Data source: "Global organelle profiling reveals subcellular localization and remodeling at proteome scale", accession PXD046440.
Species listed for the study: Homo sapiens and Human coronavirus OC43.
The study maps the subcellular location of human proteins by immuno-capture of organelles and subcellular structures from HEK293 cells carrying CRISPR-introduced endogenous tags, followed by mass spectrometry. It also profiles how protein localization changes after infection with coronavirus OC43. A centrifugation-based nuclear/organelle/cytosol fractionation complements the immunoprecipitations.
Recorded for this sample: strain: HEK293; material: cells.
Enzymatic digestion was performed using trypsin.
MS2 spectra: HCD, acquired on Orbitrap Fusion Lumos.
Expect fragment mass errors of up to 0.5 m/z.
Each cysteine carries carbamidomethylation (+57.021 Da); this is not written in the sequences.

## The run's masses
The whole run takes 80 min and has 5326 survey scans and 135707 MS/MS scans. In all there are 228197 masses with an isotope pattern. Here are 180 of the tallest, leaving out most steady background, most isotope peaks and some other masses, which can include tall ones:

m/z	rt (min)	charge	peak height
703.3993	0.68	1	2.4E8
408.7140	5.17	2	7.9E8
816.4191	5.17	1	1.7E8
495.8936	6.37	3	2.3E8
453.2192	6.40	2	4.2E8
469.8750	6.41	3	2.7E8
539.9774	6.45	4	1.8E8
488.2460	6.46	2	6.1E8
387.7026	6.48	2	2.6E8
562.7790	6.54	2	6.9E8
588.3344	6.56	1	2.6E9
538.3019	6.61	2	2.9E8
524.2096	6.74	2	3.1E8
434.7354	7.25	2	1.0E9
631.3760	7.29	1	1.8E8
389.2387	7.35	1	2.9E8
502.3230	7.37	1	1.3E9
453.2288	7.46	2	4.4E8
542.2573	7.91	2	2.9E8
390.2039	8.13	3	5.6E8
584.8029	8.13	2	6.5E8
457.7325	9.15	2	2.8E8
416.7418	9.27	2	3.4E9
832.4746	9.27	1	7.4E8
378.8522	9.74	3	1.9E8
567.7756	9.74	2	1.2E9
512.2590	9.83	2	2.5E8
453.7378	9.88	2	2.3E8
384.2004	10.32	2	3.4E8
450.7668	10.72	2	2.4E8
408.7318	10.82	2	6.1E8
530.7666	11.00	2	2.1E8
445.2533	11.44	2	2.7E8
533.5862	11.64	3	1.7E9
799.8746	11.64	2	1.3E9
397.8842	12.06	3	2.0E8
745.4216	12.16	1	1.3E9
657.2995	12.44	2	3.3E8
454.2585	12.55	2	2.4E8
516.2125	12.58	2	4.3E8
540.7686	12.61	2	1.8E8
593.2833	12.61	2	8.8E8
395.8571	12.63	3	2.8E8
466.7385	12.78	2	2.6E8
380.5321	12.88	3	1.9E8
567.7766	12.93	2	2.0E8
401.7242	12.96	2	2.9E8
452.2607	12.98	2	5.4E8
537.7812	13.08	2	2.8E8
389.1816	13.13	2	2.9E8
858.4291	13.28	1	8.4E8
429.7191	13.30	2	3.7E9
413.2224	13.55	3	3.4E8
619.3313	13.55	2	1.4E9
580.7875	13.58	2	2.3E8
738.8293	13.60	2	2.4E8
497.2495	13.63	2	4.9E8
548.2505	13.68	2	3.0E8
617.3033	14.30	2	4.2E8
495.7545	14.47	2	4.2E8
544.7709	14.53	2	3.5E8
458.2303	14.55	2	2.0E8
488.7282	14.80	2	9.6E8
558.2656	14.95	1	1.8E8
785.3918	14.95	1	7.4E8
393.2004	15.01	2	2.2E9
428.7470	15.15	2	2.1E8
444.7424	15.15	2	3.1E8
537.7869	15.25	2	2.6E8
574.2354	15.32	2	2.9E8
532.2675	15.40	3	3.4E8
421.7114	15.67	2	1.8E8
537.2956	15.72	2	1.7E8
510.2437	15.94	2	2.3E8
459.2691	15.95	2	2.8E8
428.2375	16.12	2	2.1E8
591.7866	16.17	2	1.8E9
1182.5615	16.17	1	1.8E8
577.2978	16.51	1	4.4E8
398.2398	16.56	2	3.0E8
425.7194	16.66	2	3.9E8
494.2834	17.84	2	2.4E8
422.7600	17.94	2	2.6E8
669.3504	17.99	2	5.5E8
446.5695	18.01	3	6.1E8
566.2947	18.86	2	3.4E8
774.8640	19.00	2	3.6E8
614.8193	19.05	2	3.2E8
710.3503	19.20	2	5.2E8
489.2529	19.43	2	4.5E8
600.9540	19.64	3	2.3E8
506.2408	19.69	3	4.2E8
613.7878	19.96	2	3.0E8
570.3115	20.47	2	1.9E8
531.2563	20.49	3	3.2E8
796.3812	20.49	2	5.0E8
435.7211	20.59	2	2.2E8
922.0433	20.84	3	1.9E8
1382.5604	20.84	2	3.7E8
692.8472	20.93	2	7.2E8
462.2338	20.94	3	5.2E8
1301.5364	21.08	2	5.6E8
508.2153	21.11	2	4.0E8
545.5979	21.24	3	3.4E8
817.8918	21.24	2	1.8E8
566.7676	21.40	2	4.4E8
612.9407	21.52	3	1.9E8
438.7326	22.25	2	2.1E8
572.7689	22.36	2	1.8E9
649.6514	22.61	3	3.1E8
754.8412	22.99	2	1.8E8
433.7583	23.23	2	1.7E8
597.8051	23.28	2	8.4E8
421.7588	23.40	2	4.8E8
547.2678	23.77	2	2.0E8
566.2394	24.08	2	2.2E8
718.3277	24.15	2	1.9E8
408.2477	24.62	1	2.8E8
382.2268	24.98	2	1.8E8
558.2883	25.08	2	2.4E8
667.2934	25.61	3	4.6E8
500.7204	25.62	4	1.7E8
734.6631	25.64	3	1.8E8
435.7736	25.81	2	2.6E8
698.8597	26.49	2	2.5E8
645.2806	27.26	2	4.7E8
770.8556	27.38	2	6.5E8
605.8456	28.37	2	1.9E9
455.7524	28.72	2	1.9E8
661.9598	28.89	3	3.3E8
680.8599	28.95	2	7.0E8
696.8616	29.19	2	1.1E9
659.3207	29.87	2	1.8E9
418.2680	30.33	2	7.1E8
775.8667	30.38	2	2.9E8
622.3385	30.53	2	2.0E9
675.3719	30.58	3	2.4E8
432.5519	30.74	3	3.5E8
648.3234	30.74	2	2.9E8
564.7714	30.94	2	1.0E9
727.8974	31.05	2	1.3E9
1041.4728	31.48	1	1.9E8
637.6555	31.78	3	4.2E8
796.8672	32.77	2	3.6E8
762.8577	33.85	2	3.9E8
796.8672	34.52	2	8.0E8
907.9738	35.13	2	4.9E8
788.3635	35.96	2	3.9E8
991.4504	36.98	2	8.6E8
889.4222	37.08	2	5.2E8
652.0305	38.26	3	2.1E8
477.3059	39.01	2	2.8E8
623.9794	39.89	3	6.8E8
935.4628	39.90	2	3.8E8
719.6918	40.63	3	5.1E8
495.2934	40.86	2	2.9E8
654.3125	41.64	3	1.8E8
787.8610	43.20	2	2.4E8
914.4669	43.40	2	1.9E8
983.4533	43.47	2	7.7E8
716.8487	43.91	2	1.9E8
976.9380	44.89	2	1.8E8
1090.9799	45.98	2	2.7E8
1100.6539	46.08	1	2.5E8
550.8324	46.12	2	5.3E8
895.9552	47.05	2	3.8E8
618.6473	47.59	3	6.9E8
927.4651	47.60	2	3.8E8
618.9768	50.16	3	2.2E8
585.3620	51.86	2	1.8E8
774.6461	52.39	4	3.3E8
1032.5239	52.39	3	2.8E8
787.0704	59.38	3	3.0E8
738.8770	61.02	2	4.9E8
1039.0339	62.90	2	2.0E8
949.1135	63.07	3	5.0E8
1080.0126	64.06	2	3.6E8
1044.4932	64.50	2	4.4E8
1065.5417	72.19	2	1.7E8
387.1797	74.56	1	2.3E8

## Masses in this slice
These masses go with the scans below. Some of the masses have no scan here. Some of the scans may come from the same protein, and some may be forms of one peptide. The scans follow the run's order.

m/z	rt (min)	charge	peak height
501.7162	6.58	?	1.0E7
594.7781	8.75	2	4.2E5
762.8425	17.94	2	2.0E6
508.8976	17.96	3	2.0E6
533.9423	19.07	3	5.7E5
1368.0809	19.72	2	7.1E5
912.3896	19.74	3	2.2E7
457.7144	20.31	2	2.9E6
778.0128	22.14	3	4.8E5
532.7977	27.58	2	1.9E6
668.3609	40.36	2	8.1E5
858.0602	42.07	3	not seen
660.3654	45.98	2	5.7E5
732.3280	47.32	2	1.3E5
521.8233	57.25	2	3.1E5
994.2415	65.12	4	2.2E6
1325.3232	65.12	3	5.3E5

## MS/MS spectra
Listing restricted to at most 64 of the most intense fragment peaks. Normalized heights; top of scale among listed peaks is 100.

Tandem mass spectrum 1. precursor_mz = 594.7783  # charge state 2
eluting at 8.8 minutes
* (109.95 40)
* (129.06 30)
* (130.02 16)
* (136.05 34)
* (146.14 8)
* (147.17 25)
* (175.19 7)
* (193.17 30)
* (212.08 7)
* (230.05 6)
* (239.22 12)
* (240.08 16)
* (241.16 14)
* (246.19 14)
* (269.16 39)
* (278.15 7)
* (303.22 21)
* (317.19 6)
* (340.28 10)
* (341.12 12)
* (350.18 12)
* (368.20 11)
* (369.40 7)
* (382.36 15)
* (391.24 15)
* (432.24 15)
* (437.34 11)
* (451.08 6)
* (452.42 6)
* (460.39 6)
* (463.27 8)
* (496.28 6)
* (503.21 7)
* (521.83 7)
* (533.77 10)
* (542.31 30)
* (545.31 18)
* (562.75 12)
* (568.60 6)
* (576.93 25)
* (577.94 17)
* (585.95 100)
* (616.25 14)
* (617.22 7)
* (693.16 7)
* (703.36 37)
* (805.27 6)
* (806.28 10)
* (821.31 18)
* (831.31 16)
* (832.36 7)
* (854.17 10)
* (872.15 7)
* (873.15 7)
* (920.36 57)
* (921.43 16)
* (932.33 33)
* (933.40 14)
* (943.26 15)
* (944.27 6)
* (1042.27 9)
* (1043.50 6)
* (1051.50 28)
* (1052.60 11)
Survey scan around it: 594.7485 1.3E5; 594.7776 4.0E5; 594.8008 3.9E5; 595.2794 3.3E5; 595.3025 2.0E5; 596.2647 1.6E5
Best hit: HMVQDCTAVK
P(correct): 99%
What each peak is:
* (109.95 40) unknown
* (129.06 30) y_1-H2O
* (130.02 16) unknown
* (136.05 34) unknown
* (146.14 8) unknown
* (147.17 25) y_1
* (175.19 7) unknown
* (193.17 30) unknown
* (212.08 7) unknown
* (230.05 6) unknown
* (239.22 12) unknown
* (240.08 16) unknown
* (241.16 14) unknown
* (246.19 14) y_2
* (269.16 39) b_2
* (278.15 7) unknown
* (303.22 21) unknown
* (317.19 6) y_3
* (340.28 10) a_3
* (341.12 12) unknown
* (350.18 12) b_3-H2O
* (368.20 11) b_3
* (369.40 7) unknown
* (382.36 15) unknown
* (391.24 15) unknown
* (432.24 15) unknown
* (437.34 11) unknown
* (451.08 6) unknown
* (452.42 6) unknown
* (460.39 6) unknown
* (463.27 8) unknown
* (496.28 6) b_4
* (503.21 7) unknown
* (521.83 7) b_9++
* (533.77 10) unknown
* (542.31 30) unknown
* (545.31 18) unknown
* (562.75 12) unknown
* (568.60 6) unknown
* (576.93 25) unknown
* (577.94 17) unknown
* (585.95 100) parent-H2O++
* (616.25 14) unknown
* (617.22 7) unknown
* (693.16 7) y_6
* (703.36 37) unknown
* (805.27 6) unknown
* (806.28 10) unknown
* (821.31 18) y_7
* (831.31 16) unknown
* (832.36 7) unknown
* (854.17 10) b_7-H2O
* (872.15 7) b_7
* (873.15 7) unknown
* (920.36 57) y_8
* (921.43 16) y_8 isotope
* (932.33 33) unknown
* (933.40 14) unknown
* (943.26 15) b_8
* (944.27 6) b_8 isotope
* (1042.27 9) b_9
* (1043.50 6) unknown
* (1051.50 28) y_9
* (1052.60 11) y_9 isotope

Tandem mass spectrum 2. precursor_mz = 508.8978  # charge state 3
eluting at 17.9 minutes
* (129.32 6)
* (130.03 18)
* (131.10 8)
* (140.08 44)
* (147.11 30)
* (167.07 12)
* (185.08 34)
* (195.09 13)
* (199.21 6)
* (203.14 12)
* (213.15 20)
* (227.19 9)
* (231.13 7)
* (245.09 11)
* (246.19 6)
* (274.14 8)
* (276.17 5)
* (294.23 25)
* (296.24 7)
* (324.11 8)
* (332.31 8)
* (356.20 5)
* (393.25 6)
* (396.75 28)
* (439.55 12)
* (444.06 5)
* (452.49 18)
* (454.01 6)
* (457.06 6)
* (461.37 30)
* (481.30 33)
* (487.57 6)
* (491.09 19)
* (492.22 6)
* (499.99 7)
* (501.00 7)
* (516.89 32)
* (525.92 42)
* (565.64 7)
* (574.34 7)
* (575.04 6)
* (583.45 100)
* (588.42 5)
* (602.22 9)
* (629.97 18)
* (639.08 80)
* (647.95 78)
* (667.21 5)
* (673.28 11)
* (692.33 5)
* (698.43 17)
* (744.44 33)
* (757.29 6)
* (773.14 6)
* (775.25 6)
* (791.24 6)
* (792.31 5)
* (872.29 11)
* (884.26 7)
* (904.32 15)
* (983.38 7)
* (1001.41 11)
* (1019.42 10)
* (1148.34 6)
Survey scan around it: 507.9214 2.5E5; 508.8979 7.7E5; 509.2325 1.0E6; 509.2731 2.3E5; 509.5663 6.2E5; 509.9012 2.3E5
Best hit: ETEDEEERNVFK
P(correct): 99%
What each peak is:
* (129.32 6) unknown
* (130.03 18) y_1-NH3
* (131.10 8) unknown
* (140.08 44) unknown
* (147.11 30) y_1
* (167.07 12) unknown
* (185.08 34) unknown
* (195.09 13) unknown
* (199.21 6) unknown
* (203.14 12) a_2
* (213.15 20) b_2-H2O
* (227.19 9) unknown
* (231.13 7) b_2
* (245.09 11) unknown
* (246.19 6) unknown
* (274.14 8) unknown
* (276.17 5) y_2-H2O
* (294.23 25) y_2
* (296.24 7) unknown
* (324.11 8) unknown
* (332.31 8) unknown
* (356.20 5) unknown
* (393.25 6) y_3
* (396.75 28) y_6++
* (439.55 12) unknown
* (444.06 5) unknown
* (452.49 18) y_7-H2O++
* (454.01 6) unknown
* (457.06 6) unknown
* (461.37 30) y_7++
* (481.30 33) unknown
* (487.57 6) unknown
* (491.09 19) unknown
* (492.22 6) unknown
* (499.99 7) unknown
* (501.00 7) unknown
* (516.89 32) y_8-H2O++
* (525.92 42) y_8++
* (565.64 7) unknown
* (574.34 7) y_9-H2O++
* (575.04 6) unknown
* (583.45 100) y_9++
* (588.42 5) unknown
* (602.22 9) unknown
* (629.97 18) unknown
* (639.08 80) unknown
* (647.95 78) y_10++
* (667.21 5) unknown
* (673.28 11) unknown
* (692.33 5) unknown
* (698.43 17) y_11++
* (744.44 33) unknown
* (757.29 6) unknown
* (773.14 6) unknown
* (775.25 6) unknown
* (791.24 6) unknown
* (792.31 5) unknown
* (872.29 11) unknown
* (884.26 7) unknown
* (904.32 15) unknown
* (983.38 7) unknown
* (1001.41 11) b_8-NH3
* (1019.42 10) unknown
* (1148.34 6) unknown

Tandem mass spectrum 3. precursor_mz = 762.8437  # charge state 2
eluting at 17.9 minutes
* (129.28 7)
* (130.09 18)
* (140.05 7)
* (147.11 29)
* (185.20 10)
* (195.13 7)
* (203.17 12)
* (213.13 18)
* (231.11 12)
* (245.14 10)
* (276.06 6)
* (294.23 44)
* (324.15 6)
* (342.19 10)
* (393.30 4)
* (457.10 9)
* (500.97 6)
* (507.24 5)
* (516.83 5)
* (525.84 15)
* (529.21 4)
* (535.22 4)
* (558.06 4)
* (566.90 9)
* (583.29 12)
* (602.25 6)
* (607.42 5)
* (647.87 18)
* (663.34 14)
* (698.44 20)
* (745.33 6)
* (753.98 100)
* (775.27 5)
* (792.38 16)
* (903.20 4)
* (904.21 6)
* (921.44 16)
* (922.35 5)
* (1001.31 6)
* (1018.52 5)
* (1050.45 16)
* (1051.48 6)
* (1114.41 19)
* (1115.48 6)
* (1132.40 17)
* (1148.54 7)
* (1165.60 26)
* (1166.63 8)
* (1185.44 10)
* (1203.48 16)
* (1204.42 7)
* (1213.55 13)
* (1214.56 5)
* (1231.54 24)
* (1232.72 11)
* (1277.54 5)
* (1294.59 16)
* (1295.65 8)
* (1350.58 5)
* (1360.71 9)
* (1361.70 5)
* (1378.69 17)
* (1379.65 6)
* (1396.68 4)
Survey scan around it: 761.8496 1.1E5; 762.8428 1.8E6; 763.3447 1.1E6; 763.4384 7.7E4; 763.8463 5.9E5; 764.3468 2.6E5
The same neutral mass as scan 2, in a different charge state and at about the same time. The peaks in common include scan 2's b_2, y_1, y_2, y_3, y_8++, y_9++, y_10++ and y_11++.
Best hit: ETEDEEERNVFK
P(correct): 99%
What each peak is:
* (129.28 7) unknown
* (130.09 18) y_1-NH3
* (140.05 7) unknown
* (147.11 29) y_1
* (185.20 10) unknown
* (195.13 7) unknown
* (203.17 12) a_2
* (213.13 18) b_2-H2O
* (231.11 12) b_2
* (245.14 10) unknown
* (276.06 6) unknown
* (294.23 44) y_2
* (324.15 6) unknown
* (342.19 10) b_3-H2O
* (393.30 4) y_3
* (457.10 9) b_4-H2O
* (500.97 6) unknown
* (507.24 5) y_4
* (516.83 5) y_8-H2O++
* (525.84 15) y_8++
* (529.21 4) unknown
* (535.22 4) unknown
* (558.06 4) unknown
* (566.90 9) b_9++
* (583.29 12) y_9++
* (602.25 6) unknown
* (607.42 5) unknown
* (647.87 18) y_10++
* (663.34 14) y_5
* (698.44 20) y_11++
* (745.33 6) unknown
* (753.98 100) parent-H2O++
* (775.27 5) unknown
* (792.38 16) y_6
* (903.20 4) unknown
* (904.21 6) unknown
* (921.44 16) y_7
* (922.35 5) y_7 isotope
* (1001.31 6) b_8-NH3
* (1018.52 5) b_8
* (1050.45 16) y_8
* (1051.48 6) y_8 isotope
* (1114.41 19) b_9-H2O
* (1115.48 6) unknown
* (1132.40 17) b_9
* (1148.54 7) y_9-NH3
* (1165.60 26) y_9
* (1166.63 8) y_9 isotope
* (1185.44 10) unknown
* (1203.48 16) a_10
* (1204.42 7) unknown
* (1213.55 13) b_10-H2O
* (1214.56 5) unknown
* (1231.54 24) b_10
* (1232.72 11) b_10 isotope
* (1277.54 5) y_10-NH3
* (1294.59 16) y_10
* (1295.65 8) y_10 isotope
* (1350.58 5) a_11
* (1360.71 9) unknown
* (1361.70 5) unknown
* (1378.69 17) b_11 or y_11-NH3
* (1379.65 6) unknown
* (1396.68 4) unknown

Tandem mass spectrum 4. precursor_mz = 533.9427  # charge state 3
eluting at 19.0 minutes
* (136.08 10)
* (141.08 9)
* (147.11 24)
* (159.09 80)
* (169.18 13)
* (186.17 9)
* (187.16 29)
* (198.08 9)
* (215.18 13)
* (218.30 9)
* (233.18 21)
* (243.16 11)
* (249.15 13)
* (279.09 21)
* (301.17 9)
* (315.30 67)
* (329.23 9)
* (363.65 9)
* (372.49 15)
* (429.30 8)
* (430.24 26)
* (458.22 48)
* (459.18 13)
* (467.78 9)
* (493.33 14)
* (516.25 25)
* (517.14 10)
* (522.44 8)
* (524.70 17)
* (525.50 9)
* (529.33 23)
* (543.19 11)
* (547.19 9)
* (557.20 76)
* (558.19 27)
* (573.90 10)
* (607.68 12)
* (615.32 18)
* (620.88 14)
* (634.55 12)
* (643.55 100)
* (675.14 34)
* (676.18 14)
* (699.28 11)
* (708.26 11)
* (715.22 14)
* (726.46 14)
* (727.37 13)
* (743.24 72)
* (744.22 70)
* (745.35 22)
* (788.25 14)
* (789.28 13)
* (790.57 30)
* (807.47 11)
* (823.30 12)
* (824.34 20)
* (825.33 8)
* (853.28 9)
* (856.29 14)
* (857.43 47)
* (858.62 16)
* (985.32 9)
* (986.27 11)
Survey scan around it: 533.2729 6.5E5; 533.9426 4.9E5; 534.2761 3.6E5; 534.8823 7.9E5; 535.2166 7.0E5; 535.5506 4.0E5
Best hit: LTGDVEELEIQEKP
P(correct): 99%
What each peak is:
* (136.08 10) unknown
* (141.08 9) unknown
* (147.11 24) unknown
* (159.09 80) unknown
* (169.18 13) unknown
* (186.17 9) unknown
* (187.16 29) y_3++ or a_2
* (198.08 9) unknown
* (215.18 13) b_2
* (218.30 9) unknown
* (233.18 21) unknown
* (243.16 11) unknown
* (249.15 13) unknown
* (279.09 21) unknown
* (301.17 9) unknown
* (315.30 67) unknown
* (329.23 9) unknown
* (363.65 9) unknown
* (372.49 15) b_7++ or y_6++
* (429.30 8) unknown
* (430.24 26) unknown
* (458.22 48) unknown
* (459.18 13) unknown
* (467.78 9) unknown
* (493.33 14) y_8++
* (516.25 25) unknown
* (517.14 10) unknown
* (522.44 8) unknown
* (524.70 17) unknown
* (525.50 9) unknown
* (529.33 23) unknown
* (543.19 11) unknown
* (547.19 9) unknown
* (557.20 76) unknown
* (558.19 27) unknown
* (573.90 10) unknown
* (607.68 12) unknown
* (615.32 18) b_6
* (620.88 14) unknown
* (634.55 12) unknown
* (643.55 100) unknown
* (675.14 34) unknown
* (676.18 14) unknown
* (699.28 11) unknown
* (708.26 11) unknown
* (715.22 14) unknown
* (726.46 14) unknown
* (727.37 13) unknown
* (743.24 72) y_6
* (744.22 70) unknown
* (745.35 22) unknown
* (788.25 14) unknown
* (789.28 13) unknown
* (790.57 30) unknown
* (807.47 11) unknown
* (823.30 12) unknown
* (824.34 20) unknown
* (825.33 8) unknown
* (853.28 9) unknown
* (856.29 14) y_7
* (857.43 47) b_8
* (858.62 16) b_8 isotope
* (985.32 9) y_8
* (986.27 11) b_9

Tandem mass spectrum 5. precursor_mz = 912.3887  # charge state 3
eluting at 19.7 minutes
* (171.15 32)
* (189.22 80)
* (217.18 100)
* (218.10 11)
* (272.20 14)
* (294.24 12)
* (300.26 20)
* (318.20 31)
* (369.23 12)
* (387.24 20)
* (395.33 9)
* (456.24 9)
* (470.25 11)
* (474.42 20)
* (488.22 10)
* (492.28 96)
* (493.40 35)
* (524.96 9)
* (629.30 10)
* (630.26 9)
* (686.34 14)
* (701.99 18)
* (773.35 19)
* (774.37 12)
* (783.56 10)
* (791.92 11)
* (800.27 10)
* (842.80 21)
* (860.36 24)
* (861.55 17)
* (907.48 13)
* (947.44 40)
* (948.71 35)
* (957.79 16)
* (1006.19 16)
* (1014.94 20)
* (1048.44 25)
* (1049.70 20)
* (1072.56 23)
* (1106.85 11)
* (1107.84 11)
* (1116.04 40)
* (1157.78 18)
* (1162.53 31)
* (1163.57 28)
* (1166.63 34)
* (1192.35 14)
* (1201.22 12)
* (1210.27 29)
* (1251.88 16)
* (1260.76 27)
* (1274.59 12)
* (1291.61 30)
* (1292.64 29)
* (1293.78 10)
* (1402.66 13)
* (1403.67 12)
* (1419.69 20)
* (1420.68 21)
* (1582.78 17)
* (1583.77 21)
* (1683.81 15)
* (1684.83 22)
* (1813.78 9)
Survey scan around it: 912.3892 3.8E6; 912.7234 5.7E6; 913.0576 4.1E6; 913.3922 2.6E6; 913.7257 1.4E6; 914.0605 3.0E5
Best hit: SETSTSDNTETYQENTSSSGHPTFK
P(correct): 99%
What each peak is:
* (171.15 32) unknown
* (189.22 80) a_2
* (217.18 100) b_2
* (218.10 11) unknown
* (272.20 14) unknown
* (294.24 12) y_2
* (300.26 20) unknown
* (318.20 31) b_3
* (369.23 12) unknown
* (387.24 20) y_7++ or b_4-H2O
* (395.33 9) y_3
* (456.24 9) unknown
* (470.25 11) unknown
* (474.42 20) y_9++
* (488.22 10) b_5-H2O
* (492.28 96) y_4
* (493.40 35) y_4 isotope
* (524.96 9) y_10++
* (629.30 10) y_5
* (630.26 9) unknown
* (686.34 14) y_6
* (701.99 18) unknown
* (773.35 19) y_7
* (774.37 12) y_7 isotope
* (783.56 10) unknown
* (791.92 11) y_14++
* (800.27 10) unknown
* (842.80 21) y_15++
* (860.36 24) y_8
* (861.55 17) y_8 isotope
* (907.48 13) unknown
* (947.44 40) y_9
* (948.71 35) unknown
* (957.79 16) y_17++
* (1006.19 16) unknown
* (1014.94 20) y_18++
* (1048.44 25) y_10
* (1049.70 20) unknown
* (1072.56 23) unknown
* (1106.85 11) unknown
* (1107.84 11) unknown
* (1116.04 40) unknown
* (1157.78 18) unknown
* (1162.53 31) y_11
* (1163.57 28) y_11 isotope
* (1166.63 34) unknown
* (1192.35 14) unknown
* (1201.22 12) unknown
* (1210.27 29) unknown
* (1251.88 16) unknown
* (1260.76 27) unknown
* (1274.59 12) y_12-NH3
* (1291.61 30) y_12
* (1292.64 29) y_12 isotope
* (1293.78 10) unknown
* (1402.66 13) y_13-NH3
* (1403.67 12) y_13-NH3 isotope
* (1419.69 20) y_13
* (1420.68 21) y_13 isotope
* (1582.78 17) y_14
* (1583.77 21) y_14 isotope
* (1683.81 15) y_15
* (1684.83 22) unknown
* (1813.78 9) unknown

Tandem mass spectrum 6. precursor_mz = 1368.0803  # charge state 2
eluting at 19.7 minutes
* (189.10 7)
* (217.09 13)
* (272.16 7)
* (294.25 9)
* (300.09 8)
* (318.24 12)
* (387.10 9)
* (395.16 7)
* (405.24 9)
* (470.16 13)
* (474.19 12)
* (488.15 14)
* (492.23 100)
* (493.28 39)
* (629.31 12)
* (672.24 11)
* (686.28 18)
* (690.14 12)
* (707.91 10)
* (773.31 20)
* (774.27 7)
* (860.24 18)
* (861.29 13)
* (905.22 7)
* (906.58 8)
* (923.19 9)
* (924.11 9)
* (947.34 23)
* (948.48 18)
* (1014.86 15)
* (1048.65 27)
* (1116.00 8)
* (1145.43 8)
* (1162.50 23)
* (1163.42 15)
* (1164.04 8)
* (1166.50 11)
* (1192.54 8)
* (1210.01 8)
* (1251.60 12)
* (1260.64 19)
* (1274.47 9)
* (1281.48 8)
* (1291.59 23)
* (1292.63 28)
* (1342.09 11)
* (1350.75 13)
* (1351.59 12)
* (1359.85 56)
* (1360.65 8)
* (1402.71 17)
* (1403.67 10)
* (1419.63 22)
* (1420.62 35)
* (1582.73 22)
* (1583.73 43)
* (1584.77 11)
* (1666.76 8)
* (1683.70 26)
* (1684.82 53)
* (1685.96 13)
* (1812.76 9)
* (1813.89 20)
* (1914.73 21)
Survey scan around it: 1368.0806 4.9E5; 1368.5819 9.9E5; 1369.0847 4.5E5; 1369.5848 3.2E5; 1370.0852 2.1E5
The same neutral mass as scan 5, at another charge and at about the same time. The peaks in common include that scan's y_9, y_10, y_11, y_12, y_13, y_14, y_15 and y_18++.
Best hit: SETSTSDNTETYQENTSSSGHPTFK
P(correct): 99%
What each peak is:
* (189.10 7) a_2
* (217.09 13) b_2
* (272.16 7) unknown
* (294.25 9) y_2
* (300.09 8) b_3-H2O
* (318.24 12) b_3
* (387.10 9) b_4-H2O
* (395.16 7) y_3
* (405.24 9) b_4
* (470.16 13) unknown
* (474.19 12) y_4-H2O
* (488.15 14) b_5-H2O
* (492.23 100) y_4
* (493.28 39) y_4 isotope
* (629.31 12) y_5
* (672.24 11) unknown
* (686.28 18) y_6
* (690.14 12) b_7-H2O
* (707.91 10) unknown
* (773.31 20) y_7
* (774.27 7) y_7 isotope
* (860.24 18) y_8
* (861.29 13) y_8 isotope
* (905.22 7) b_9-H2O
* (906.58 8) unknown
* (923.19 9) b_9
* (924.11 9) unknown
* (947.34 23) y_9
* (948.48 18) unknown
* (1014.86 15) y_18++
* (1048.65 27) y_10
* (1116.00 8) unknown
* (1145.43 8) y_11-NH3
* (1162.50 23) y_11
* (1163.42 15) y_11 isotope
* (1164.04 8) unknown
* (1166.50 11) y_21++
* (1192.54 8) unknown
* (1210.01 8) y_22++
* (1251.60 12) unknown
* (1260.64 19) unknown
* (1274.47 9) y_12-NH3
* (1281.48 8) unknown
* (1291.59 23) y_12
* (1292.63 28) unknown
* (1342.09 11) unknown
* (1350.75 13) unknown
* (1351.59 12) unknown
* (1359.85 56) parent-NH3++
* (1360.65 8) unknown
* (1402.71 17) unknown
* (1403.67 10) unknown
* (1419.63 22) y_13
* (1420.62 35) unknown
* (1582.73 22) y_14
* (1583.73 43) unknown
* (1584.77 11) unknown
* (1666.76 8) y_15-NH3
* (1683.70 26) y_15
* (1684.82 53) unknown
* (1685.96 13) unknown
* (1812.76 9) y_16
* (1813.89 20) unknown
* (1914.73 21) unknown

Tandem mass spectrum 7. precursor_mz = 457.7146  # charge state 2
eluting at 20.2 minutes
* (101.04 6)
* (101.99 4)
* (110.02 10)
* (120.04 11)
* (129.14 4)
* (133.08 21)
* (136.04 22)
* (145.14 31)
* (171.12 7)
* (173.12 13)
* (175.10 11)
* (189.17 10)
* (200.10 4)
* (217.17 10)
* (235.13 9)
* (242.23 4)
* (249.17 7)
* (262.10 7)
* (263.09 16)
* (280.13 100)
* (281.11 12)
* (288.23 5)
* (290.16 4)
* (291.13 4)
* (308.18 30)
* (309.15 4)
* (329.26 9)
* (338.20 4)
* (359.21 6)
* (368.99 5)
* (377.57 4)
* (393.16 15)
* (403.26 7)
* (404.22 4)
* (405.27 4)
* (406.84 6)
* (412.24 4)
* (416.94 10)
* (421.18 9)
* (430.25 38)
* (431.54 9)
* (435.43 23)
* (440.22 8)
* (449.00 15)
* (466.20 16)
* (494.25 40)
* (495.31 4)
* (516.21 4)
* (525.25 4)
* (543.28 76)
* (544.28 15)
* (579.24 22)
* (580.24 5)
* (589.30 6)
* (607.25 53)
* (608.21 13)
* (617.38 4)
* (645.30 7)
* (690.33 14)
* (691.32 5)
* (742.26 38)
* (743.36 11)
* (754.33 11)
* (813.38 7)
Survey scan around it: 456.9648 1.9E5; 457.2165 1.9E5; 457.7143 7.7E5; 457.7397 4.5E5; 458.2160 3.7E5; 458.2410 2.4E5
Best hit: CFLTAM[Oxidation]R
P(correct): 99%
What each peak is:
* (101.04 6) unknown
* (101.99 4) unknown
* (110.02 10) unknown
* (120.04 11) F immonium
* (129.14 4) unknown
* (133.08 21) a_1
* (136.04 22) unknown
* (145.14 31) unknown
* (171.12 7) unknown
* (173.12 13) unknown
* (175.10 11) y_1
* (189.17 10) unknown
* (200.10 4) unknown
* (217.17 10) unknown
* (235.13 9) unknown
* (242.23 4) unknown
* (249.17 7) unknown
* (262.10 7) unknown
* (263.09 16) unknown
* (280.13 100) a_2
* (281.11 12) unknown
* (288.23 5) unknown
* (290.16 4) b_2-H2O
* (291.13 4) unknown
* (308.18 30) b_2
* (309.15 4) unknown
* (329.26 9) unknown
* (338.20 4) unknown
* (359.21 6) unknown
* (368.99 5) unknown
* (377.57 4) unknown
* (393.16 15) y_3 or a_3
* (403.26 7) b_3-H2O
* (404.22 4) unknown
* (405.27 4) unknown
* (406.84 6) unknown
* (412.24 4) unknown
* (416.94 10) unknown
* (421.18 9) b_3
* (430.25 38) unknown
* (431.54 9) unknown
* (435.43 23) unknown
* (440.22 8) unknown
* (449.00 15) parent-H2O++
* (466.20 16) unknown
* (494.25 40) y_4
* (495.31 4) y_4 isotope
* (516.21 4) unknown
* (525.25 4) unknown
* (543.28 76) unknown
* (544.28 15) unknown
* (579.24 22) unknown
* (580.24 5) unknown
* (589.30 6) y_5-H2O
* (607.25 53) y_5
* (608.21 13) y_5 isotope
* (617.38 4) unknown
* (645.30 7) unknown
* (690.33 14) unknown
* (691.32 5) unknown
* (742.26 38) unknown
* (743.36 11) unknown
* (754.33 11) y_6
* (813.38 7) unknown

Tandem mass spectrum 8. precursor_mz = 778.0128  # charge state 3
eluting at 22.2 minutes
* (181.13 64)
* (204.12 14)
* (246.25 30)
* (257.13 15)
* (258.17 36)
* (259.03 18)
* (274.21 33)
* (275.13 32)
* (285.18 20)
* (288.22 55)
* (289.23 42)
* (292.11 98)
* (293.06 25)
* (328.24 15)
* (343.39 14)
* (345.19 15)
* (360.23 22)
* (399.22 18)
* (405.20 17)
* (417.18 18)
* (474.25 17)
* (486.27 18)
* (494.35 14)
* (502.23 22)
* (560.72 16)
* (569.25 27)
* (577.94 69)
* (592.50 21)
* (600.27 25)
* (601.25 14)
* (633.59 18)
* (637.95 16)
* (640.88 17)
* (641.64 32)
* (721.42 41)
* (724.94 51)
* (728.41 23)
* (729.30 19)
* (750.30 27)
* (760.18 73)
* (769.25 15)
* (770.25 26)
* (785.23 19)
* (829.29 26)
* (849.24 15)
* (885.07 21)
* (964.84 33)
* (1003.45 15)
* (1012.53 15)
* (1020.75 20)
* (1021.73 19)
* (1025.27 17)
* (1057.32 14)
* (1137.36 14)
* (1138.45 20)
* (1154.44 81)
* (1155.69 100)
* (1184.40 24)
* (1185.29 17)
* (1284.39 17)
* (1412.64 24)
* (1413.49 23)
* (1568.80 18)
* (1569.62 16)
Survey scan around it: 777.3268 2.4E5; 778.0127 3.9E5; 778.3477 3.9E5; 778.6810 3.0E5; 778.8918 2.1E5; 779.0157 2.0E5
Best hit: YQLCAQGVEEPNNTQNSHDK
P(correct): 99%
What each peak is:
* (181.13 64) unknown
* (204.12 14) unknown
* (246.25 30) unknown
* (257.13 15) unknown
* (258.17 36) unknown
* (259.03 18) unknown
* (274.21 33) b_2-H2O
* (275.13 32) unknown
* (285.18 20) unknown
* (288.22 55) unknown
* (289.23 42) unknown
* (292.11 98) b_2
* (293.06 25) unknown
* (328.24 15) unknown
* (343.39 14) unknown
* (345.19 15) unknown
* (360.23 22) unknown
* (399.22 18) y_3
* (405.20 17) b_3
* (417.18 18) unknown
* (474.25 17) unknown
* (486.27 18) y_4
* (494.35 14) unknown
* (502.23 22) unknown
* (560.72 16) unknown
* (569.25 27) unknown
* (577.94 69) y_10++
* (592.50 21) unknown
* (600.27 25) y_5
* (601.25 14) unknown
* (633.59 18) unknown
* (637.95 16) unknown
* (640.88 17) unknown
* (641.64 32) unknown
* (721.42 41) unknown
* (724.94 51) unknown
* (728.41 23) y_6
* (729.30 19) unknown
* (750.30 27) unknown
* (760.18 73) unknown
* (769.25 15) unknown
* (770.25 26) unknown
* (785.23 19) y_14++
* (829.29 26) y_7
* (849.24 15) y_15++
* (885.07 21) unknown
* (964.84 33) y_17++
* (1003.45 15) unknown
* (1012.53 15) unknown
* (1020.75 20) y_18++
* (1021.73 19) unknown
* (1025.27 17) unknown
* (1057.32 14) y_9
* (1137.36 14) unknown
* (1138.45 20) unknown
* (1154.44 81) y_10
* (1155.69 100) unknown
* (1184.40 24) unknown
* (1185.29 17) unknown
* (1284.39 17) unknown
* (1412.64 24) y_12
* (1413.49 23) y_12 isotope
* (1568.80 18) y_14
* (1569.62 16) y_14 isotope

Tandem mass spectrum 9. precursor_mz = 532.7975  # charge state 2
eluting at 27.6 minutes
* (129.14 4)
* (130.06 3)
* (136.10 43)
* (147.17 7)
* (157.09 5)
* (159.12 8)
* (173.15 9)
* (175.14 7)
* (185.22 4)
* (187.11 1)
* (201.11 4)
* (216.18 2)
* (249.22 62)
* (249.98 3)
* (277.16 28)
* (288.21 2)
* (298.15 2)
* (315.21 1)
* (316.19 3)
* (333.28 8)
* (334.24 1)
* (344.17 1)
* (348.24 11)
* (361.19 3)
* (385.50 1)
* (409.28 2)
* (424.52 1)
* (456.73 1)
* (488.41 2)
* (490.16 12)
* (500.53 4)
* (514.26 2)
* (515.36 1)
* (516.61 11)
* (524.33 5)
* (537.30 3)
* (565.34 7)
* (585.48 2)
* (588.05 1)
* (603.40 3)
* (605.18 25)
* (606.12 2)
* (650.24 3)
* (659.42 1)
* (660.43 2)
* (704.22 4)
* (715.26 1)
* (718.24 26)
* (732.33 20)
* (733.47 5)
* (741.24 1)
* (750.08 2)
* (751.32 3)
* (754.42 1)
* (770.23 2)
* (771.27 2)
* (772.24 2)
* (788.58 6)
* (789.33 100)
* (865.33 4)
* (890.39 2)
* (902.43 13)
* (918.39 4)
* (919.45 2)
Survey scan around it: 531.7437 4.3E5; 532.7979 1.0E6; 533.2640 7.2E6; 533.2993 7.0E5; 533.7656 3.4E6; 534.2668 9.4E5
Best hit: RVFLSEWK
P(correct): 90%
What each peak is:
* (129.14 4) unknown
* (130.06 3) unknown
* (136.10 43) unknown
* (147.17 7) y_1
* (157.09 5) unknown
* (159.12 8) W immonium
* (173.15 9) unknown
* (175.14 7) unknown
* (185.22 4) unknown
* (187.11 1) unknown
* (201.11 4) unknown
* (216.18 2) unknown
* (249.22 62) unknown
* (249.98 3) unknown
* (277.16 28) unknown
* (288.21 2) unknown
* (298.15 2) unknown
* (315.21 1) unknown
* (316.19 3) y_2-NH3
* (333.28 8) y_2
* (334.24 1) unknown
* (344.17 1) unknown
* (348.24 11) unknown
* (361.19 3) unknown
* (385.50 1) unknown
* (409.28 2) unknown
* (424.52 1) unknown
* (456.73 1) unknown
* (488.41 2) unknown
* (490.16 12) unknown
* (500.53 4) unknown
* (514.26 2) unknown
* (515.36 1) unknown
* (516.61 11) b_4
* (524.33 5) unknown
* (537.30 3) unknown
* (565.34 7) unknown
* (585.48 2) unknown
* (588.05 1) unknown
* (603.40 3) b_5
* (605.18 25) unknown
* (606.12 2) unknown
* (650.24 3) unknown
* (659.42 1) unknown
* (660.43 2) unknown
* (704.22 4) unknown
* (715.26 1) unknown
* (718.24 26) unknown
* (732.33 20) b_6
* (733.47 5) b_6 isotope
* (741.24 1) unknown
* (750.08 2) unknown
* (751.32 3) unknown
* (754.42 1) unknown
* (770.23 2) unknown
* (771.27 2) unknown
* (772.24 2) unknown
* (788.58 6) unknown
* (789.33 100) unknown
* (865.33 4) unknown
* (890.39 2) unknown
* (902.43 13) unknown
* (918.39 4) b_7
* (919.45 2) b_7 isotope

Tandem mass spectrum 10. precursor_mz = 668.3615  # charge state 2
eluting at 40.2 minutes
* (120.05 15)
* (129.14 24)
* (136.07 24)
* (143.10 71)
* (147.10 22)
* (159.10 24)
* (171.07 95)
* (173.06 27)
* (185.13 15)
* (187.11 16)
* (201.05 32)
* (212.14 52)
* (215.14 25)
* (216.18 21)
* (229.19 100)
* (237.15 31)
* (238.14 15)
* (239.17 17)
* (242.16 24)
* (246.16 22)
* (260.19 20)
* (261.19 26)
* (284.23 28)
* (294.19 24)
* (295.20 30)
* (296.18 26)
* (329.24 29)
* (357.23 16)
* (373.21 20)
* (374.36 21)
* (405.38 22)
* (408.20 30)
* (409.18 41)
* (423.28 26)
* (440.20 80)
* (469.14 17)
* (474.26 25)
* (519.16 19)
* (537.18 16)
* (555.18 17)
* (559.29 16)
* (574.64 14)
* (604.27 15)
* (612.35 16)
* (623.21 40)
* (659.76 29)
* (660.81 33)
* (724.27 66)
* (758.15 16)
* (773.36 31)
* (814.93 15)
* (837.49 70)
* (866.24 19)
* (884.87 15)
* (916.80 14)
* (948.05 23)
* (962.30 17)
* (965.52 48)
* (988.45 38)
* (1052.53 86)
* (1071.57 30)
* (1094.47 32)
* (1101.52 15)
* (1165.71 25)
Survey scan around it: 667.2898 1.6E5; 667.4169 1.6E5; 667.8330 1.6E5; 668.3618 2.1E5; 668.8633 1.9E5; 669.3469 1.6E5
Best hit: VALSQLTSLEM[Oxidation]K
P(correct): 99%
What each peak is:
* (120.05 15) unknown
* (129.14 24) y_1-H2O
* (136.07 24) unknown
* (143.10 71) a_2
* (147.10 22) y_1
* (159.10 24) unknown
* (171.07 95) b_2
* (173.06 27) unknown
* (185.13 15) unknown
* (187.11 16) unknown
* (201.05 32) unknown
* (212.14 52) unknown
* (215.14 25) unknown
* (216.18 21) unknown
* (229.19 100) unknown
* (237.15 31) unknown
* (238.14 15) unknown
* (239.17 17) unknown
* (242.16 24) unknown
* (246.16 22) unknown
* (260.19 20) unknown
* (261.19 26) unknown
* (284.23 28) b_3
* (294.19 24) y_2
* (295.20 30) unknown
* (296.18 26) unknown
* (329.24 29) unknown
* (357.23 16) unknown
* (373.21 20) unknown
* (374.36 21) unknown
* (405.38 22) unknown
* (408.20 30) unknown
* (409.18 41) unknown
* (423.28 26) y_3
* (440.20 80) unknown
* (469.14 17) unknown
* (474.26 25) unknown
* (519.16 19) unknown
* (537.18 16) unknown
* (555.18 17) unknown
* (559.29 16) unknown
* (574.64 14) unknown
* (604.27 15) unknown
* (612.35 16) b_6
* (623.21 40) y_5
* (659.76 29) unknown
* (660.81 33) unknown
* (724.27 66) y_6
* (758.15 16) unknown
* (773.36 31) unknown
* (814.93 15) unknown
* (837.49 70) y_7
* (866.24 19) unknown
* (884.87 15) unknown
* (916.80 14) unknown
* (948.05 23) unknown
* (962.30 17) unknown
* (965.52 48) y_8
* (988.45 38) unknown
* (1052.53 86) y_9
* (1071.57 30) unknown
* (1094.47 32) unknown
* (1101.52 15) unknown
* (1165.71 25) y_10

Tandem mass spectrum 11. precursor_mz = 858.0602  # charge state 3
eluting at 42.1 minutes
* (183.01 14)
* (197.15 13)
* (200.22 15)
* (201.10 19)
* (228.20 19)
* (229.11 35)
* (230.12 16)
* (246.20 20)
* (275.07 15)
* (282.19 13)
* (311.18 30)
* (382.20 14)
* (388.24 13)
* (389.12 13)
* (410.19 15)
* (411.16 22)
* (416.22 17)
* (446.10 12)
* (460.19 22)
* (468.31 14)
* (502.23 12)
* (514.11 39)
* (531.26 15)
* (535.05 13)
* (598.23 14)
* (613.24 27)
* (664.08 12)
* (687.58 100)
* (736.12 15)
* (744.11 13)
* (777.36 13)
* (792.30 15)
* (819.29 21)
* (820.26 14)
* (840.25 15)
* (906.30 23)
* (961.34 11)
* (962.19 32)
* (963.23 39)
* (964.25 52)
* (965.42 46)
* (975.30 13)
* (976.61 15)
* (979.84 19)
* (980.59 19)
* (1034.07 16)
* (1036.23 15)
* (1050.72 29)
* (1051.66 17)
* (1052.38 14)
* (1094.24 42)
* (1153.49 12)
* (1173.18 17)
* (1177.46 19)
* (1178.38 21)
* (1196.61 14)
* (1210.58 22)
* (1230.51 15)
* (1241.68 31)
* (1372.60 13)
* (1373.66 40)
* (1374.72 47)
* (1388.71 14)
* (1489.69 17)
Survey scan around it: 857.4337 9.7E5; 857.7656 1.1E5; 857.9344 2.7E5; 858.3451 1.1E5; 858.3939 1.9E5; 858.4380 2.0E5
Best hit: INCNIFSYDYSGYGVSSGKPSEK
P(correct): 90%
What each peak is:
* (183.01 14) unknown
* (197.15 13) unknown
* (200.22 15) a_2
* (201.10 19) unknown
* (228.20 19) b_2
* (229.11 35) unknown
* (230.12 16) unknown
* (246.20 20) unknown
* (275.07 15) unknown
* (282.19 13) unknown
* (311.18 30) unknown
* (382.20 14) unknown
* (388.24 13) b_3
* (389.12 13) unknown
* (410.19 15) y_8++
* (411.16 22) unknown
* (416.22 17) unknown
* (446.10 12) unknown
* (460.19 22) y_4
* (468.31 14) unknown
* (502.23 12) b_4
* (514.11 39) unknown
* (531.26 15) unknown
* (535.05 13) unknown
* (598.23 14) y_12++ or b_5-NH3
* (613.24 27) unknown
* (664.08 12) unknown
* (687.58 100) unknown
* (736.12 15) unknown
* (744.11 13) unknown
* (777.36 13) unknown
* (792.30 15) unknown
* (819.29 21) y_8
* (820.26 14) y_8 isotope
* (840.25 15) unknown
* (906.30 23) y_17++
* (961.34 11) unknown
* (962.19 32) unknown
* (963.23 39) unknown
* (964.25 52) b_17++
* (965.42 46) unknown
* (975.30 13) y_10
* (976.61 15) unknown
* (979.84 19) y_18++
* (980.59 19) unknown
* (1034.07 16) unknown
* (1036.23 15) y_19++
* (1050.72 29) unknown
* (1051.66 17) unknown
* (1052.38 14) unknown
* (1094.24 42) unknown
* (1153.49 12) unknown
* (1173.18 17) y_21++
* (1177.46 19) unknown
* (1178.38 21) unknown
* (1196.61 14) unknown
* (1210.58 22) unknown
* (1230.51 15) y_22++
* (1241.68 31) unknown
* (1372.60 13) unknown
* (1373.66 40) unknown
* (1374.72 47) unknown
* (1388.71 14) unknown
* (1489.69 17) unknown

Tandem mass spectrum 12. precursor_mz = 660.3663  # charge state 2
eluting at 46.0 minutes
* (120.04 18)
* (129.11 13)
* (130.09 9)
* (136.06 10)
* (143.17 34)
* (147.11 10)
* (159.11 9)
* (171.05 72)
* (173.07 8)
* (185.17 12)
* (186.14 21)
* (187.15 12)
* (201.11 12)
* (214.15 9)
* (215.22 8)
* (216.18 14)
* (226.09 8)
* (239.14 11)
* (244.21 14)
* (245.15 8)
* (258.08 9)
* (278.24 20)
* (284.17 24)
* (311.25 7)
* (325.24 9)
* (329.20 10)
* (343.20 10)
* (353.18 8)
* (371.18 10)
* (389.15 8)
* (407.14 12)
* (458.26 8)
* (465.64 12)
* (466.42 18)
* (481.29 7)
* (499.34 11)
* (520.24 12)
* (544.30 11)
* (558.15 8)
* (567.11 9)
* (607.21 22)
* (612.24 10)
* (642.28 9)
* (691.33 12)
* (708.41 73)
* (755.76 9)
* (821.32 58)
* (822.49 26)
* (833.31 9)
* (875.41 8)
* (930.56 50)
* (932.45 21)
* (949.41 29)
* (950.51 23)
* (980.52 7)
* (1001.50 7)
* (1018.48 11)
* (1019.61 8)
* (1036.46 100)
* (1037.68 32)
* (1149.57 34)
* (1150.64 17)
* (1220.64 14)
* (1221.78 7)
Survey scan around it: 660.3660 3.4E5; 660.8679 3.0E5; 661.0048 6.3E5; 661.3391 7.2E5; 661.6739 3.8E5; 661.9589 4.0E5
Relative to scan 10, this peptide measures about 15.99 Da lighter. The peaks in common include that scan's b_2, b_3, b_6 and y_1. Shifted by that mass: scan 10's y_2 to 278.24, y_3 to 407.14, y_5 to 607.21, y_6 to 708.41, y_7 to 821.32.
Best hit: VALSQLTSLEMK
P(correct): 99%
What each peak is:
* (120.04 18) unknown
* (129.11 13) y_1-H2O
* (130.09 9) unknown
* (136.06 10) unknown
* (143.17 34) a_2
* (147.11 10) y_1
* (159.11 9) unknown
* (171.05 72) b_2
* (173.07 8) unknown
* (185.17 12) unknown
* (186.14 21) unknown
* (187.15 12) unknown
* (201.11 12) unknown
* (214.15 9) unknown
* (215.22 8) unknown
* (216.18 14) unknown
* (226.09 8) unknown
* (239.14 11) unknown
* (244.21 14) unknown
* (245.15 8) unknown
* (258.08 9) unknown
* (278.24 20) y_2
* (284.17 24) b_3
* (311.25 7) unknown
* (325.24 9) unknown
* (329.20 10) unknown
* (343.20 10) a_4
* (353.18 8) b_4-H2O
* (371.18 10) b_4
* (389.15 8) y_3-H2O
* (407.14 12) y_3
* (458.26 8) unknown
* (465.64 12) unknown
* (466.42 18) unknown
* (481.29 7) b_5-H2O
* (499.34 11) b_5
* (520.24 12) y_4
* (544.30 11) unknown
* (558.15 8) unknown
* (567.11 9) unknown
* (607.21 22) y_5
* (612.24 10) b_6
* (642.28 9) unknown
* (691.33 12) y_6-NH3
* (708.41 73) y_6
* (755.76 9) unknown
* (821.32 58) y_7
* (822.49 26) y_7 isotope
* (833.31 9) unknown
* (875.41 8) unknown
* (930.56 50) unknown
* (932.45 21) y_8-NH3
* (949.41 29) y_8
* (950.51 23) unknown
* (980.52 7) unknown
* (1001.50 7) unknown
* (1018.48 11) y_9-H2O
* (1019.61 8) y_9-H2O isotope
* (1036.46 100) y_9
* (1037.68 32) unknown
* (1149.57 34) y_10
* (1150.64 17) y_10 isotope
* (1220.64 14) y_11
* (1221.78 7) y_11 isotope

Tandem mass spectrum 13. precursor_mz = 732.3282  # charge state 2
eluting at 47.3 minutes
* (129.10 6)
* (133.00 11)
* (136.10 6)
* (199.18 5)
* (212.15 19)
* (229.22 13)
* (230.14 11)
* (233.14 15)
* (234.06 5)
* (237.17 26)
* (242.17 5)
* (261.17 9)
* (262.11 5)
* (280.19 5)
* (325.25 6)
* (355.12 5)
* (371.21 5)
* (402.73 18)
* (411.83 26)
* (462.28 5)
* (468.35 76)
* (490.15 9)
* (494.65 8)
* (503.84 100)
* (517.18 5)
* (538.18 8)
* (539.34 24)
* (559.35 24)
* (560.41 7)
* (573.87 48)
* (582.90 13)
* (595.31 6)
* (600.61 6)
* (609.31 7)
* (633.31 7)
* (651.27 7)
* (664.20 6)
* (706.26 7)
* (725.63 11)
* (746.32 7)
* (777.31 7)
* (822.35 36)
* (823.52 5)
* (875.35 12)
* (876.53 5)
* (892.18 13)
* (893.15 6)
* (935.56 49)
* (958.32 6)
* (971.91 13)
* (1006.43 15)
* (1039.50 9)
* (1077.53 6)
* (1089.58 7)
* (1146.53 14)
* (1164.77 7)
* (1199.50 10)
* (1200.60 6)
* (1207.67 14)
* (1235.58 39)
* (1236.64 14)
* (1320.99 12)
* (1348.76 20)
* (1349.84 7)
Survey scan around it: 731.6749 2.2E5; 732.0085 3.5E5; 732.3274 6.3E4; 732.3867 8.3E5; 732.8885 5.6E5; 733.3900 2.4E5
Best hit: TYCFDAFPSIDK
P(correct): 90%
What each peak is:
* (129.10 6) y_1-H2O
* (133.00 11) unknown
* (136.10 6) Y immonium
* (199.18 5) unknown
* (212.15 19) unknown
* (229.22 13) unknown
* (230.14 11) unknown
* (233.14 15) unknown
* (234.06 5) unknown
* (237.17 26) a_2
* (242.17 5) unknown
* (261.17 9) unknown
* (262.11 5) unknown
* (280.19 5) unknown
* (325.25 6) unknown
* (355.12 5) unknown
* (371.21 5) unknown
* (402.73 18) unknown
* (411.83 26) unknown
* (462.28 5) y_4
* (468.35 76) unknown
* (490.15 9) unknown
* (494.65 8) unknown
* (503.84 100) unknown
* (517.18 5) unknown
* (538.18 8) unknown
* (539.34 24) unknown
* (559.35 24) y_5
* (560.41 7) y_5 isotope
* (573.87 48) unknown
* (582.90 13) unknown
* (595.31 6) unknown
* (600.61 6) unknown
* (609.31 7) unknown
* (633.31 7) unknown
* (651.27 7) unknown
* (664.20 6) unknown
* (706.26 7) y_6
* (725.63 11) unknown
* (746.32 7) unknown
* (777.31 7) y_7
* (822.35 36) unknown
* (823.52 5) unknown
* (875.35 12) y_8-NH3
* (876.53 5) y_8-NH3 isotope
* (892.18 13) y_8
* (893.15 6) y_8 isotope
* (935.56 49) unknown
* (958.32 6) unknown
* (971.91 13) unknown
* (1006.43 15) unknown
* (1039.50 9) y_9
* (1077.53 6) unknown
* (1089.58 7) b_9
* (1146.53 14) unknown
* (1164.77 7) unknown
* (1199.50 10) y_10
* (1200.60 6) y_10 isotope
* (1207.67 14) unknown
* (1235.58 39) unknown
* (1236.64 14) unknown
* (1320.99 12) unknown
* (1348.76 20) unknown
* (1349.84 7) unknown

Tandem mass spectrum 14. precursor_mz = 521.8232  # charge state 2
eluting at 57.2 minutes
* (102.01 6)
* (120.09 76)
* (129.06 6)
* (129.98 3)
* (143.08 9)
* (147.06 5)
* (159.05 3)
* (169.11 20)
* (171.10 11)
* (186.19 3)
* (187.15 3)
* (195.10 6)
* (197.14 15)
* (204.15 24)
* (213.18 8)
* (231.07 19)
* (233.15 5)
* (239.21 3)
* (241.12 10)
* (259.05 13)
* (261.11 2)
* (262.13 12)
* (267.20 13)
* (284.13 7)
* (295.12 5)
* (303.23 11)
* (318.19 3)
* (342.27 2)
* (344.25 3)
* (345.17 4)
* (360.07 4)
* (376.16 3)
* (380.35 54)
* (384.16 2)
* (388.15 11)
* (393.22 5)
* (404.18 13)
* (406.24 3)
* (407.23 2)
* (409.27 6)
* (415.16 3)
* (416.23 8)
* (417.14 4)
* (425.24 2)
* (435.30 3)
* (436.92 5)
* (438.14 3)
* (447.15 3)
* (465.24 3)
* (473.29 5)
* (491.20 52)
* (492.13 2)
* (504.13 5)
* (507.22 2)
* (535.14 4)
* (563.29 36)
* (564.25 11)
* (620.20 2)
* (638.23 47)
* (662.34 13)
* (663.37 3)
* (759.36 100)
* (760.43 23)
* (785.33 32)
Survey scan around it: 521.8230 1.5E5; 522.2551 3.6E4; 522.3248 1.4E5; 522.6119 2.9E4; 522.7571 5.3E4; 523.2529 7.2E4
Best hit: GLIPVFALGR
P(correct): 80%
What each peak is:
* (102.01 6) unknown
* (120.09 76) F immonium
* (129.06 6) unknown
* (129.98 3) unknown
* (143.08 9) a_2
* (147.06 5) unknown
* (159.05 3) unknown
* (169.11 20) unknown
* (171.10 11) b_2
* (186.19 3) unknown
* (187.15 3) unknown
* (195.10 6) unknown
* (197.14 15) unknown
* (204.15 24) unknown
* (213.18 8) unknown
* (231.07 19) unknown
* (233.15 5) unknown
* (239.21 3) unknown
* (241.12 10) unknown
* (259.05 13) unknown
* (261.11 2) unknown
* (262.13 12) unknown
* (267.20 13) unknown
* (284.13 7) b_3
* (295.12 5) unknown
* (303.23 11) unknown
* (318.19 3) unknown
* (342.27 2) unknown
* (344.25 3) unknown
* (345.17 4) y_3
* (360.07 4) unknown
* (376.16 3) unknown
* (380.35 54) y_7++
* (384.16 2) unknown
* (388.15 11) unknown
* (393.22 5) unknown
* (404.18 13) unknown
* (406.24 3) unknown
* (407.23 2) unknown
* (409.27 6) unknown
* (415.16 3) unknown
* (416.23 8) y_4
* (417.14 4) unknown
* (425.24 2) unknown
* (435.30 3) unknown
* (436.92 5) unknown
* (438.14 3) unknown
* (447.15 3) unknown
* (465.24 3) unknown
* (473.29 5) unknown
* (491.20 52) unknown
* (492.13 2) unknown
* (504.13 5) unknown
* (507.22 2) unknown
* (535.14 4) unknown
* (563.29 36) y_5
* (564.25 11) y_5 isotope
* (620.20 2) unknown
* (638.23 47) unknown
* (662.34 13) y_6
* (663.37 3) y_6 isotope
* (759.36 100) y_7
* (760.43 23) y_7 isotope
* (785.33 32) unknown

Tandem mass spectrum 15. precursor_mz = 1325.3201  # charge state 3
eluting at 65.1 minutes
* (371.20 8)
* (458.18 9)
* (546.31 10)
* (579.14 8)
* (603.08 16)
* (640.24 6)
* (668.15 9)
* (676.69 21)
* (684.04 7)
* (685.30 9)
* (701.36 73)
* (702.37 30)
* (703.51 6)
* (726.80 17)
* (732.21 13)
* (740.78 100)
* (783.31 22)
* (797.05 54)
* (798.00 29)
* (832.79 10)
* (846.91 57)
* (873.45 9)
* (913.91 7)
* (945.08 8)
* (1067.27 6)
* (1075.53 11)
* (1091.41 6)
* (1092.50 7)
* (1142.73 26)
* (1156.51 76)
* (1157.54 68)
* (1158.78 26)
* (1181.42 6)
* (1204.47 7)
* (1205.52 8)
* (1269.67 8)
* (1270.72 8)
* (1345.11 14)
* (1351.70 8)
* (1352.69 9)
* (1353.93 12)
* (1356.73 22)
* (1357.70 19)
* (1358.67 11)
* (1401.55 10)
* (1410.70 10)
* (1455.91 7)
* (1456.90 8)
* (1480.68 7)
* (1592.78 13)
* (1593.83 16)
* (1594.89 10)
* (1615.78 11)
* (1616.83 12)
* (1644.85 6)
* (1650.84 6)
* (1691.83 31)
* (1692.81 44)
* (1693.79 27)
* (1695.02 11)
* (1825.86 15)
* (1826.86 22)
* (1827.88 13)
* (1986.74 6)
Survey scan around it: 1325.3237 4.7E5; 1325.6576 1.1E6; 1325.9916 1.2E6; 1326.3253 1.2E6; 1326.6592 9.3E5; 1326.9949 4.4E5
Best hit: LLDHCNSNHLFQIVPVTCPICVSLPWGDPSQITR
P(correct): 90%
What each peak is:
* (371.20 8) y_3-H2O
* (458.18 9) unknown
* (546.31 10) b_9++
* (579.14 8) unknown
* (603.08 16) b_10++
* (640.24 6) unknown
* (668.15 9) unknown
* (676.69 21) b_11++
* (684.04 7) unknown
* (685.30 9) unknown
* (701.36 73) y_6
* (702.37 30) y_6 isotope
* (703.51 6) unknown
* (726.80 17) unknown
* (732.21 13) unknown
* (740.78 100) b_12++
* (783.31 22) unknown
* (797.05 54) b_13++
* (798.00 29) unknown
* (832.79 10) unknown
* (846.91 57) b_14++
* (873.45 9) y_8
* (913.91 7) y_16++
* (945.08 8) unknown
* (1067.27 6) unknown
* (1075.53 11) unknown
* (1091.41 6) b_9
* (1092.50 7) unknown
* (1142.73 26) unknown
* (1156.51 76) y_10
* (1157.54 68) y_10 isotope
* (1158.78 26) unknown
* (1181.42 6) unknown
* (1204.47 7) b_10
* (1205.52 8) unknown
* (1269.67 8) y_11
* (1270.72 8) y_11 isotope
* (1345.11 14) unknown
* (1351.70 8) b_11
* (1352.69 9) unknown
* (1353.93 12) unknown
* (1356.73 22) y_12
* (1357.70 19) y_12 isotope
* (1358.67 11) unknown
* (1401.55 10) unknown
* (1410.70 10) unknown
* (1455.91 7) y_13
* (1456.90 8) unknown
* (1480.68 7) unknown
* (1592.78 13) b_13
* (1593.83 16) unknown
* (1594.89 10) unknown
* (1615.78 11) y_14
* (1616.83 12) y_14 isotope
* (1644.85 6) unknown
* (1650.84 6) unknown
* (1691.83 31) b_14
* (1692.81 44) unknown
* (1693.79 27) unknown
* (1695.02 11) unknown
* (1825.86 15) y_16
* (1826.86 22) unknown
* (1827.88 13) unknown
* (1986.74 6) unknown

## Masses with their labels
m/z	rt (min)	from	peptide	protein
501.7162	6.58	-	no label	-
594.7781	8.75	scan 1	HMVQDCTAVK	CCSER2
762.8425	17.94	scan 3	ETEDEEERNVFK	TACO1
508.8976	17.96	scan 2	ETEDEEERNVFK	TACO1
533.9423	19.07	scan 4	LTGDVEELEIQEKP	CPSF3
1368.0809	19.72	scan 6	SETSTSDNTETYQENTSSSGHPTFK	RNF138
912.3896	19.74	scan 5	SETSTSDNTETYQENTSSSGHPTFK	RNF138
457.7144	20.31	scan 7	CFLTAM[Oxidation]R	RNF138
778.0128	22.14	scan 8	YQLCAQGVEEPNNTQNSHDK	CCSER2
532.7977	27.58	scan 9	RVFLSEWK	POMK
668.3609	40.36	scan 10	VALSQLTSLEM[Oxidation]K	POMK
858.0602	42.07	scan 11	INCNIFSYDYSGYGVSSGKPSEK	ABHD17C
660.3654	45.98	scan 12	VALSQLTSLEMK	POMK
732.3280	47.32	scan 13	TYCFDAFPSIDK	ABHD17C
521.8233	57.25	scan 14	GLIPVFALGR (uncertain)	CPSF3, if the peptide is right
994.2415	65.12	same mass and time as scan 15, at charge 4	LLDHCNSNHLFQIVPVTCPICVSLPWGDPSQITR	RNF138
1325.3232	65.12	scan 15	LLDHCNSNHLFQIVPVTCPICVSLPWGDPSQITR	RNF138

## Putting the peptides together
- Scans 1 and 8: 2 peptides of Serine-rich coiled-coil domain-containing protein 2 (CCSER2, Q9H7U1). These scans cover residues 72-91 and 667-676 of its 834 residues.
- Scans 5, 6, 7 and 15: 3 peptides of E3 ubiquitin-protein ligase RNF138 (RNF138, Q8WVD3). These scans cover residues 42-48, 134-158 and 172-205 of its 245 residues.
- Scans 9, 10 and 12: 2 peptides of Protein O-mannose kinase (POMK, Q9H5K3). These scans cover residues 94-101 and 105-116 of its 350 residues.
- Scans 11 and 13: 2 peptides of Alpha/beta hydrolase domain-containing protein 17C (ABHD17C, Q6PCB6). These scans cover residues 159-181 and 249-260 of its 329 residues.